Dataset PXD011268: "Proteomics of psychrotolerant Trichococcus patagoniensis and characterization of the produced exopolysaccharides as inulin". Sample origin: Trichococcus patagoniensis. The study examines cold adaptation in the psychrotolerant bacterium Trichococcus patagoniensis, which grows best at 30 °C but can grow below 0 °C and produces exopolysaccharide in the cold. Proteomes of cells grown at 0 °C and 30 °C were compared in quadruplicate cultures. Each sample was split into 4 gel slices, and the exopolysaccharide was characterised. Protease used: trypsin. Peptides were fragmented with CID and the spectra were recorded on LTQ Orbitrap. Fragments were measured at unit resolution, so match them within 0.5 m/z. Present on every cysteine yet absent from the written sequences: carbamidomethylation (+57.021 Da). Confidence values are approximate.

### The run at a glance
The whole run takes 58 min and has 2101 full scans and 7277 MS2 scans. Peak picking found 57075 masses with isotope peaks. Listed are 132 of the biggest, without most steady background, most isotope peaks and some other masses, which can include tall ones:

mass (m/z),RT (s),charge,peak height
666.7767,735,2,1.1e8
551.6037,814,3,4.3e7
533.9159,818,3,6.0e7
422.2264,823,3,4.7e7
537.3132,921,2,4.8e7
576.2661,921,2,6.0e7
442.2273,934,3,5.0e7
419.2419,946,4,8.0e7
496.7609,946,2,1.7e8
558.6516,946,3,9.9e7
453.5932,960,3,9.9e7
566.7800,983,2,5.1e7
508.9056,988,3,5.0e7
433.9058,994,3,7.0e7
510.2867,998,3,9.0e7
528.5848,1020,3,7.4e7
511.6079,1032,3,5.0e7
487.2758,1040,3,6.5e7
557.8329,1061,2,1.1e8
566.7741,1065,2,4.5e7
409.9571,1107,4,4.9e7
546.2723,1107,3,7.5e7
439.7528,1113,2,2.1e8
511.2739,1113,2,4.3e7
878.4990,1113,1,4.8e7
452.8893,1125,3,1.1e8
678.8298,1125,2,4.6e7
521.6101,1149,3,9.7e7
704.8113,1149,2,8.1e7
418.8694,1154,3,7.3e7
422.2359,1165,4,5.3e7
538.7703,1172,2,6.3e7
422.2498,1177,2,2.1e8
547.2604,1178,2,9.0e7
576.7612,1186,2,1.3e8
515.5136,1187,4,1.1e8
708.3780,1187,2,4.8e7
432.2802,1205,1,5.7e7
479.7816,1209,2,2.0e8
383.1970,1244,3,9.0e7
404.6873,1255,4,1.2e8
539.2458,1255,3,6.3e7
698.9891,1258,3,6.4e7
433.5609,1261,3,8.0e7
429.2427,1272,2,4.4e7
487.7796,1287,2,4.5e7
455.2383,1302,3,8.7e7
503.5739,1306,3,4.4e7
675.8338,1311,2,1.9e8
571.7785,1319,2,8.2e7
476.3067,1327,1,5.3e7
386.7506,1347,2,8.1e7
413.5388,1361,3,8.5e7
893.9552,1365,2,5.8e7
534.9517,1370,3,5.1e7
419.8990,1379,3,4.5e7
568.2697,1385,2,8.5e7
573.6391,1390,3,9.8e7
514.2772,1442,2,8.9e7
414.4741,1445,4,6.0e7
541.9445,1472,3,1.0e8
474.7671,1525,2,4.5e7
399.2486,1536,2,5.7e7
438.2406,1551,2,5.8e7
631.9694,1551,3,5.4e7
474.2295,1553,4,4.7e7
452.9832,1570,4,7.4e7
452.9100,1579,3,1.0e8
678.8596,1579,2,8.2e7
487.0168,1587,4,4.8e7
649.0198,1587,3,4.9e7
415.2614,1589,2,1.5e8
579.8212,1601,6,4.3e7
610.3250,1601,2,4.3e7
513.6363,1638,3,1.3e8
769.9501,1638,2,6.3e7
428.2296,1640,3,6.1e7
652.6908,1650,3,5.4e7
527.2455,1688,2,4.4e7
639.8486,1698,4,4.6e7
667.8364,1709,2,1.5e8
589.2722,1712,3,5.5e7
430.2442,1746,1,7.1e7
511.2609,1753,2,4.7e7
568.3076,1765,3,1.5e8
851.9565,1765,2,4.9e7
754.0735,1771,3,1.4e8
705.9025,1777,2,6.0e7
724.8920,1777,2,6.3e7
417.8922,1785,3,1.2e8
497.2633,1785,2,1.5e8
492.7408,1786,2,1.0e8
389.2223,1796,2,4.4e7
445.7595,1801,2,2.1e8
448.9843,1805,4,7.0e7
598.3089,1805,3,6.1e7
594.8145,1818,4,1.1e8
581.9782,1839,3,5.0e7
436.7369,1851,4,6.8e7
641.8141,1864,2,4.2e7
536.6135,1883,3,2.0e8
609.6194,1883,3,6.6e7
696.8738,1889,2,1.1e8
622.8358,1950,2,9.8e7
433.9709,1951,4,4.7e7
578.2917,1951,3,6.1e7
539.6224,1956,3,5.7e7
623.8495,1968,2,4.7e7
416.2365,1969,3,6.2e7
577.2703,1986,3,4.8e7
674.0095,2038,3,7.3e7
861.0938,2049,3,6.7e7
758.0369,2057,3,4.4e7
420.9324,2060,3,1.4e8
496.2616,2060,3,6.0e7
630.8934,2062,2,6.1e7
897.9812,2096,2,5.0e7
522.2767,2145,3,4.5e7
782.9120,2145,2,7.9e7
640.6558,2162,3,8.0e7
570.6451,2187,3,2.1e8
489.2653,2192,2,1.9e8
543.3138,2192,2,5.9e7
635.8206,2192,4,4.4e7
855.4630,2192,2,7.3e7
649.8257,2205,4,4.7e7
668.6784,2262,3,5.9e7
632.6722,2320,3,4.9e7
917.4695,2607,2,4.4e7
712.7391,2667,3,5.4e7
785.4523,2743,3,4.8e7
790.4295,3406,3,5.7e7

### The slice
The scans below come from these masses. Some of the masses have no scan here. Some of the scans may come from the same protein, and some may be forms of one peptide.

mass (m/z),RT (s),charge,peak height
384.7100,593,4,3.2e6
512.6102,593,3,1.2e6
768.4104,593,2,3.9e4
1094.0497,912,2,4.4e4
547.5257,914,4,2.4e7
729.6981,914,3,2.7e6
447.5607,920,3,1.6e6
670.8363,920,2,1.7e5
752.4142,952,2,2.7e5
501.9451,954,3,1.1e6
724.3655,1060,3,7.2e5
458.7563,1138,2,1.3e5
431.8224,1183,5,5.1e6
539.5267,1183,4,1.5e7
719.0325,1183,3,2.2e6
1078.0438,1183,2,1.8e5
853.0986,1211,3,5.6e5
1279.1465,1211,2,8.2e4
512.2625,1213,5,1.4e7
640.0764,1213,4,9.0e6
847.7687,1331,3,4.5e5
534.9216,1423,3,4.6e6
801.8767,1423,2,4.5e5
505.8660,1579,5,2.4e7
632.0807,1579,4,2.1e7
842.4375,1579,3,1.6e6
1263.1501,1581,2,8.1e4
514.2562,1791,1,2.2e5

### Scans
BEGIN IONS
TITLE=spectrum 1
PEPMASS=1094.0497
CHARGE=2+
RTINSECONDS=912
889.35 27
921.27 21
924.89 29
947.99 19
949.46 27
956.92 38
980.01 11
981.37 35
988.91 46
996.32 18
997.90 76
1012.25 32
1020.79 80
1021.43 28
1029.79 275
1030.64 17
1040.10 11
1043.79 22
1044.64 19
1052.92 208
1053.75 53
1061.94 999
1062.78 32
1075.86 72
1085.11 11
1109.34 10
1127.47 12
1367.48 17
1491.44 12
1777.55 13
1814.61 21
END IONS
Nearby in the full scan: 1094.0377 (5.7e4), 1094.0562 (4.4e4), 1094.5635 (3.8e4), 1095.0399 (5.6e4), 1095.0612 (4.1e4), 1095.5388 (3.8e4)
Hits:
1) KPM[Oxidation]M[Oxidation]TAKEEISNYTGKAQK | very high, 99%
Fragment ions: 921.27 is a8+; 949.46 is b8+; 956.92 is b17++; 981.37 is y17++; 1020.79 is b18++ or y18-H2O++; 1029.79 is y18++; 1814.61 is y16+

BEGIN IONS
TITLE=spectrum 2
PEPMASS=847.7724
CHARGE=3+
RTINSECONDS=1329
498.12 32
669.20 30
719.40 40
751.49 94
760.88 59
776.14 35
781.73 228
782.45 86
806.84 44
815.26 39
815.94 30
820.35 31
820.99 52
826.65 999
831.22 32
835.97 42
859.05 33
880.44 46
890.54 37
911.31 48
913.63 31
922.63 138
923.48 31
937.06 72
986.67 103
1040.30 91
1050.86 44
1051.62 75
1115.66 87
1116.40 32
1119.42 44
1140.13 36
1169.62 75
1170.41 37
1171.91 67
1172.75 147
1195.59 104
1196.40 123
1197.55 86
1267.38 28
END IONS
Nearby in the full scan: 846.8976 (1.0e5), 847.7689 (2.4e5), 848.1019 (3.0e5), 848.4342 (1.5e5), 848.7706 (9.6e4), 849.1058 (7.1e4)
Hits:
1) VVLEEKKPMM[Oxidation]TAKEEISNYTGK | low, 50%
2) VVLEEKKPM[Oxidation]MTAKEEISNYTGK | low, 45%
The site of the modification is ambiguous.
Fragment ions for the leading candidate: 669.20 is y6+; 751.49 is b13++; 781.73 is y20+++; 782.45 is y7+; 815.94 is b14++; 826.65 is b7+; 880.44 is b15++; 911.31 is y8+; 922.63 is y16++; 937.06 is b16++; 986.67 is y17++; 1040.30 is y9+; 1115.66 is y19++; 1169.62 is b20++

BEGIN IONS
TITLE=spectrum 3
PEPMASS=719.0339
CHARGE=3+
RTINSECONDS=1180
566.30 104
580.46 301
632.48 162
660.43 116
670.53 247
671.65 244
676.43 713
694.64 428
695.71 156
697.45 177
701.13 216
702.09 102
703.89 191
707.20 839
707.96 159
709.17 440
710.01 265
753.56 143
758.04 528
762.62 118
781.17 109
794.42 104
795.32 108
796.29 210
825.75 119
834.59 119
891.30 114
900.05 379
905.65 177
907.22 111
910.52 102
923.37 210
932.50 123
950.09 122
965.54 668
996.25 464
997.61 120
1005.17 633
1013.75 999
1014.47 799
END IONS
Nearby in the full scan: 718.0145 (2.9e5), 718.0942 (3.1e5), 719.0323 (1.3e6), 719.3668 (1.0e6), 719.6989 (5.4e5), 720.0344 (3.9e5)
Hits:
1) KPMMTAKEEISNYTGKAQK | very high, 99%
Fragment ions: 580.46 is b10++; 632.48 is y6+; 660.43 is b6+; 676.43 is y18+++; 762.62 is b13++; 795.32 is y7+; 834.59 is y15++; 900.05 is y16++; 905.65 is b16++; 965.54 is y17++; 1005.17 is b18++; 1013.75 is y18++

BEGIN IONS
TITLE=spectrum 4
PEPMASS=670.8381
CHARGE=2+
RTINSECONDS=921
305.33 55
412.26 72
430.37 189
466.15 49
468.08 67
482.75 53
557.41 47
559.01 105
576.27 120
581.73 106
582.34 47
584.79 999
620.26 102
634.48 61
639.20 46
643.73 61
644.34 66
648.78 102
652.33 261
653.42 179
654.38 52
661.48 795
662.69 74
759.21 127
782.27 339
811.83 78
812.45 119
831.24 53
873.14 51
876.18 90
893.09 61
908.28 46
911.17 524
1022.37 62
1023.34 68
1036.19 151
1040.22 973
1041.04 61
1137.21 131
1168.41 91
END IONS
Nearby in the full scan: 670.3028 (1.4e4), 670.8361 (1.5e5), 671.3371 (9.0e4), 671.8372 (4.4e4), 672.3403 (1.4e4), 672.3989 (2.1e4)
Hits:
1) TAKEEISNYTGK | very high, 99%
Fragment ions: 468.08 is y4+; 559.01 is b5+; 584.79 is y10++; 620.26 is y11++; 661.48 is prec-H2O++; 759.21 is b7+; 782.27 is y7+; 873.14 is b8+; 893.09 is y8-H2O+; 911.17 is y8+; 1022.37 is y9-H2O+; 1023.34 is y9-NH3+; 1036.19 is b9+; 1040.22 is y9+; 1041.04 is y9+ M+1; 1137.21 is b10+; 1168.41 is y10+

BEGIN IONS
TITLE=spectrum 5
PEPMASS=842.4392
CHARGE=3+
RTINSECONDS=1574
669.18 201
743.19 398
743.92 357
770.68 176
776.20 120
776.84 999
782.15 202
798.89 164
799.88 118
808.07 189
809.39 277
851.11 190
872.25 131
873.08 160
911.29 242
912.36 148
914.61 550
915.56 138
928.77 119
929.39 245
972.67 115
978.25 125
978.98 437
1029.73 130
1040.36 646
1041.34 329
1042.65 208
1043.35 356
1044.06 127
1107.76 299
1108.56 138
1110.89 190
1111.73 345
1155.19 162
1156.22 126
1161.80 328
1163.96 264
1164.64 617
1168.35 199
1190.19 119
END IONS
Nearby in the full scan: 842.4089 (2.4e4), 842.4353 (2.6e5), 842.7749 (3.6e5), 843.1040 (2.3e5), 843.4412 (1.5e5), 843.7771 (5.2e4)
Against scan 4, the neutral mass is about 1184.63 Da heavier. The peaks in common include that scan's y7+, y8+, y9+ and y10+.
Hits:
1) VVLEEKKPMMTAKEEISNYTGK | very high, 99%
Fragment ions: 669.18 is y6+; 743.19 is b13++; 782.15 is y7+; 798.89 is b14-H2O++; 808.07 is b14++; 809.39 is b7-NH3+ or y21+++; 872.25 is b15++; 911.29 is y8+; 912.36 is y8+ M+1; 914.61 is y16++; 929.39 is b16++; 972.67 is b17++; 978.98 is y17++; 1029.73 is b18++; 1040.36 is y9+; 1041.34 is y9+ M+1; 1043.35 is y18++; 1107.76 is y19++; 1110.89 is b19++; 1161.80 is b20++; 1163.96 is y20++; 1168.35 is y10+; 1190.19 is b21++

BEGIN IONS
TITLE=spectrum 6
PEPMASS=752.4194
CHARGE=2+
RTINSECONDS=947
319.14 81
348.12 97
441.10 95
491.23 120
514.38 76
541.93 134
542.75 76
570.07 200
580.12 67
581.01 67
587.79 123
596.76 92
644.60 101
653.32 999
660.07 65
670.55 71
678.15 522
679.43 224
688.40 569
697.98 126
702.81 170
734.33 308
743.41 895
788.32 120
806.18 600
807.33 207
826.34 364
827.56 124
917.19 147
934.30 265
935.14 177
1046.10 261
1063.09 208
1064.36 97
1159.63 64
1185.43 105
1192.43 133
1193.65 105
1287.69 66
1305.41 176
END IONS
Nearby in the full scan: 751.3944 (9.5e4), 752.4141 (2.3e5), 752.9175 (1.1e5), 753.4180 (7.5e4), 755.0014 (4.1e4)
Against scan 5, this peptide measures about 1021.47 Da lighter. Shifted by that mass, divided by the ion's charge: that scan's b21++ to 679.43 (b12++ here), y19++ to 596.76 (y10++ here), y20++ to 653.32 (y11++ here).
Hits:
1) VVLEEKKPMMTAK | very high, 99%
Fragment ions: 319.14 is y3+; 441.10 is b4+; 570.07 is b5+; 587.79 is y10-H2O++; 596.76 is y10++; 653.32 is y11++; 660.07 is y6-H2O+; 678.15 is y6+; 679.43 is b12++; 702.81 is y12++; 743.41 is prec-H2O++; 806.18 is y7+; 807.33 is y7+ M+1; 826.34 is b7+; 917.19 is y8-NH3+; 934.30 is y8+; 935.14 is y8+ M+1; 1185.43 is b10+; 1192.43 is y10+; 1305.41 is y11+

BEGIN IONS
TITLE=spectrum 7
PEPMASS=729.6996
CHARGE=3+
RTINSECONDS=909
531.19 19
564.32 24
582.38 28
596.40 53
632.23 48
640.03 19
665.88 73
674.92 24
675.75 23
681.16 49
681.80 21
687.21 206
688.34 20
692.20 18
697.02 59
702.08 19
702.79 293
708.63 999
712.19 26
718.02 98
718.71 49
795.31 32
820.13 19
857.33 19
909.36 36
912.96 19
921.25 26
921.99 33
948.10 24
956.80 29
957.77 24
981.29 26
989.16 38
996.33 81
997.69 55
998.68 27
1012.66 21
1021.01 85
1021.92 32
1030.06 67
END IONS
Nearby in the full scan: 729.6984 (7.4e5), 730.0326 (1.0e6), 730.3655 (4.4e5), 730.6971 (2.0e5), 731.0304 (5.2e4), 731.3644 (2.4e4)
Compared with scan 3, the neutral mass is about 32.00 Da heavier. The peaks in common include scan 3's y6+ and y7+. Moved by the same mass, divided by the ion's charge: scan 3's b10++ to 596.40, y18++ to 1030.06, y18+++ to 687.21.
Hits:
1) KPM[Oxidation]M[Oxidation]TAKEEISNYTGKAQK | very high, 99%
Fragment ions: 596.40 is b10++; 632.23 is y6+; 687.21 is y18+++; 795.31 is y7+; 909.36 is y8+; 996.33 is y9+; 1021.01 is b18++ or y18-H2O++; 1030.06 is y18++

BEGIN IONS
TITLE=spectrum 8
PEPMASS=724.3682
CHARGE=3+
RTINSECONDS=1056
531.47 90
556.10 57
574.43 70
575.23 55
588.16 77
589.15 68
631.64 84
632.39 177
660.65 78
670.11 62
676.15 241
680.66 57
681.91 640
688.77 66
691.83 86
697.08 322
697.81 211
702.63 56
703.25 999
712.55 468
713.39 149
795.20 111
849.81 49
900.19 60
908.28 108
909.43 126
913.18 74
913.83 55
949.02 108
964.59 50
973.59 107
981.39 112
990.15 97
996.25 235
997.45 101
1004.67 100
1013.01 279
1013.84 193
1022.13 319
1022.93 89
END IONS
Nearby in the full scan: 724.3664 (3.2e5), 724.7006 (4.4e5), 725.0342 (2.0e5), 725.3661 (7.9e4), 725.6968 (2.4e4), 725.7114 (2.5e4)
Hits:
1) KPMM[Oxidation]TAKEEISNYTGKAQK | low, 50%
2) KPM[Oxidation]MTAKEEISNYTGKAQK | low, 50%
The site of the modification is ambiguous.
Fragment ions for the leading candidate: 531.47 is y5+ or b9++; 631.64 is b11++; 632.39 is y6+; 676.15 is b6+; 681.91 is y18+++; 688.77 is b12++; 795.20 is y7+; 908.28 is y16++; 909.43 is y8+; 949.02 is b17++; 973.59 is y17++; 996.25 is y9+; 1013.01 is b18++ or y18-H2O++; 1022.13 is y18++

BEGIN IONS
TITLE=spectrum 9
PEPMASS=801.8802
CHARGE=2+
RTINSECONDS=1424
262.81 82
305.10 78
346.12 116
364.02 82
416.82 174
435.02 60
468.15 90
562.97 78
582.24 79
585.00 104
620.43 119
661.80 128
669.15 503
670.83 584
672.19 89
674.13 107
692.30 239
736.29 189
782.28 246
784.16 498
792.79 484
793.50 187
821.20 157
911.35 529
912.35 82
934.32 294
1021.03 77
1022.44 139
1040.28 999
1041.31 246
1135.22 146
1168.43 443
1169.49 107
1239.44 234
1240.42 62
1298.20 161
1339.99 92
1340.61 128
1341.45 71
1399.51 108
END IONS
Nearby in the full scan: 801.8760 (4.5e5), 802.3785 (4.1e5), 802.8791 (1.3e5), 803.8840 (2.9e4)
Relative to scan 4, the neutral mass is about 262.08 Da heavier. Shared peaks include scan 4's y4+, y7+, y8+, y9+, y10+ and y11++. Moved by the same mass: that scan's b5+ to 821.20 (b7+ here), b8+ to 1135.22 (b10+ here), b10+ to 1399.51 (b12+ here).
Hits:
1) MMTAKEEISNYTGK | very high, 99%
Fragment ions: 262.81 is b2+; 305.10 is y3+; 346.12 is b3-H2O+; 364.02 is b3+; 435.02 is b4+; 468.15 is y4+; 562.97 is b5+; 582.24 is y5+; 620.43 is y11++; 661.80 is y12-H2O++; 669.15 is y6+; 670.83 is y12++; 674.13 is b6-H2O+; 692.30 is b6+; 736.29 is y13++; 782.28 is y7+; 792.79 is prec-H2O++; 793.50 is prec-NH3++; 821.20 is b7+; 911.35 is y8+; 912.35 is y8+ M+1; 934.32 is b8+; 1040.28 is y9+; 1041.31 is y9+ M+1; 1135.22 is b10+; 1168.43 is y10+; 1169.49 is y10+ M+1; 1239.44 is y11+; 1240.42 is y11+ M+1; 1340.61 is y12+; 1341.45 is y12+ M+1; 1399.51 is b12+

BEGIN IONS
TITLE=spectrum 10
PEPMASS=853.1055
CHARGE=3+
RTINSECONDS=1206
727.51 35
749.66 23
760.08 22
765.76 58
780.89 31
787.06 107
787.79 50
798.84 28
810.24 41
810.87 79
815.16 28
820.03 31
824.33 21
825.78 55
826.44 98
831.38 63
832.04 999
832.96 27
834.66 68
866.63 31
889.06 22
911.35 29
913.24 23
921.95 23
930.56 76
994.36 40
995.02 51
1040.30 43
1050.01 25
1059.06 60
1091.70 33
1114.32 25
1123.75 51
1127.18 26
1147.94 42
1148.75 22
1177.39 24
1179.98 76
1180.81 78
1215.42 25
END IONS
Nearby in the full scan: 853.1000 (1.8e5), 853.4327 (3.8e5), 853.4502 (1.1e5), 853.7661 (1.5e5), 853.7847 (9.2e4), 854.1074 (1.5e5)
Hits:
1) VVLEEKKPM[Oxidation]M[Oxidation]TAKEEISNYTGK | high, 90%
Fragment ions: 787.06 is y20+++; 826.44 is b7+; 911.35 is y8+

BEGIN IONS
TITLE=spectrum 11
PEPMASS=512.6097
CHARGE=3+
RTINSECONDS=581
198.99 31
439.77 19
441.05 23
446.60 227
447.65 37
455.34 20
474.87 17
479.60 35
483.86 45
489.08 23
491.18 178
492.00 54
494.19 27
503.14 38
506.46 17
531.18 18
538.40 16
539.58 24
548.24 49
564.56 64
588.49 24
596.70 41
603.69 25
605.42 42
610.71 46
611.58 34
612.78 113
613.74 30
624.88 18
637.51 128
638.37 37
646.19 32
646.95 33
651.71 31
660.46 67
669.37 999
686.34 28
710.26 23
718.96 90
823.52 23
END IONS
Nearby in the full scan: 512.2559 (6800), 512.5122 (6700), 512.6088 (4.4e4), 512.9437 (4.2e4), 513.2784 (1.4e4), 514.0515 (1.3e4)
Compared with scan 6, the neutral mass is about 31.98 Da heavier. Recurring here: scan 6's b4+. Moved by the same mass, divided by the ion's charge: that scan's y6+ to 710.26, y10++ to 612.78, y11++ to 669.37, y12++ to 718.96.
Hits:
1) VVLEEKKPM[Oxidation]M[Oxidation]TAK | very high, 99%
Fragment ions: 198.99 is b2+; 441.05 is b4+; 446.60 is y11+++; 483.86 is y8++; 548.24 is y9++; 612.78 is y10++; 669.37 is y11++; 710.26 is y6+; 718.96 is y12++

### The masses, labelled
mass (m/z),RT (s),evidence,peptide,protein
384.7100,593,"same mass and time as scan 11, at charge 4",VVLEEKKPM[Oxidation]M[Oxidation]TAK,Aldehyde-alcohol dehydrogenase (A0A2T5I843)
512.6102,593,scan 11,VVLEEKKPM[Oxidation]M[Oxidation]TAK,Aldehyde-alcohol dehydrogenase (A0A2T5I843)
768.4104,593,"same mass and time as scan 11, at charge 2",VVLEEKKPM[Oxidation]M[Oxidation]TAK,Aldehyde-alcohol dehydrogenase (A0A2T5I843)
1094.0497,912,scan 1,KPM[Oxidation]M[Oxidation]TAKEEISNYTGKAQK,Aldehyde-alcohol dehydrogenase (A0A2T5I843)
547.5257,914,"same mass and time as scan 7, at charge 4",KPM[Oxidation]M[Oxidation]TAKEEISNYTGKAQK,Aldehyde-alcohol dehydrogenase (A0A2T5I843)
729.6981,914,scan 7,KPM[Oxidation]M[Oxidation]TAKEEISNYTGKAQK,Aldehyde-alcohol dehydrogenase (A0A2T5I843)
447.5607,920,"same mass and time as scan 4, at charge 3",TAKEEISNYTGK,Aldehyde-alcohol dehydrogenase (A0A2T5I843)
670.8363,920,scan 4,TAKEEISNYTGK,Aldehyde-alcohol dehydrogenase (A0A2T5I843)
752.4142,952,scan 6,VVLEEKKPMMTAK,Aldehyde-alcohol dehydrogenase (A0A2T5I843)
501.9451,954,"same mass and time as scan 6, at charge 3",VVLEEKKPMMTAK,Aldehyde-alcohol dehydrogenase (A0A2T5I843)
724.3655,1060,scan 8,KPMM[Oxidation]TAKEEISNYTGKAQK (site uncertain),Aldehyde-alcohol dehydrogenase (A0A2T5I843)
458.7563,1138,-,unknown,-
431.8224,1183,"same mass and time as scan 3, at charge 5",KPMMTAKEEISNYTGKAQK,Aldehyde-alcohol dehydrogenase (A0A2T5I843)
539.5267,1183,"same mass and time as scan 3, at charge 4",KPMMTAKEEISNYTGKAQK,Aldehyde-alcohol dehydrogenase (A0A2T5I843)
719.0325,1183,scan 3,KPMMTAKEEISNYTGKAQK,Aldehyde-alcohol dehydrogenase (A0A2T5I843)
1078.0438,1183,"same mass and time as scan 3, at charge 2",KPMMTAKEEISNYTGKAQK,Aldehyde-alcohol dehydrogenase (A0A2T5I843)
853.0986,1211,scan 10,VVLEEKKPM[Oxidation]M[Oxidation]TAKEEISNYTGK,Aldehyde-alcohol dehydrogenase (A0A2T5I843)
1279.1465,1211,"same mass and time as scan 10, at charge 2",VVLEEKKPM[Oxidation]M[Oxidation]TAKEEISNYTGK,Aldehyde-alcohol dehydrogenase (A0A2T5I843)
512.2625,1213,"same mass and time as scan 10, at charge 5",VVLEEKKPM[Oxidation]M[Oxidation]TAKEEISNYTGK,Aldehyde-alcohol dehydrogenase (A0A2T5I843)
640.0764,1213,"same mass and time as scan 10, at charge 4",VVLEEKKPM[Oxidation]M[Oxidation]TAKEEISNYTGK,Aldehyde-alcohol dehydrogenase (A0A2T5I843)
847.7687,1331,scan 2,VVLEEKKPMM[Oxidation]TAKEEISNYTGK (site uncertain),Aldehyde-alcohol dehydrogenase (A0A2T5I843)
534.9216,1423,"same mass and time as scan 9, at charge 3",MMTAKEEISNYTGK,Aldehyde-alcohol dehydrogenase (A0A2T5I843)
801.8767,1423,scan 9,MMTAKEEISNYTGK,Aldehyde-alcohol dehydrogenase (A0A2T5I843)
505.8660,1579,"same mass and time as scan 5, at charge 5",VVLEEKKPMMTAKEEISNYTGK,Aldehyde-alcohol dehydrogenase (A0A2T5I843)
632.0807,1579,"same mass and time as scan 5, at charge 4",VVLEEKKPMMTAKEEISNYTGK,Aldehyde-alcohol dehydrogenase (A0A2T5I843)
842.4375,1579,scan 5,VVLEEKKPMMTAKEEISNYTGK,Aldehyde-alcohol dehydrogenase (A0A2T5I843)
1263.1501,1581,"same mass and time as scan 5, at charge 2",VVLEEKKPMMTAKEEISNYTGK,Aldehyde-alcohol dehydrogenase (A0A2T5I843)
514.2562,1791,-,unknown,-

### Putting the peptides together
- Scans 1, 2, 3, 4, 5, 6, 7, 8, 9, 10 and 11: 5 peptides of Aldehyde-alcohol dehydrogenase (C8U37_1337, A0A2T5I843). These scans cover residues 6-30 of its 867 residues.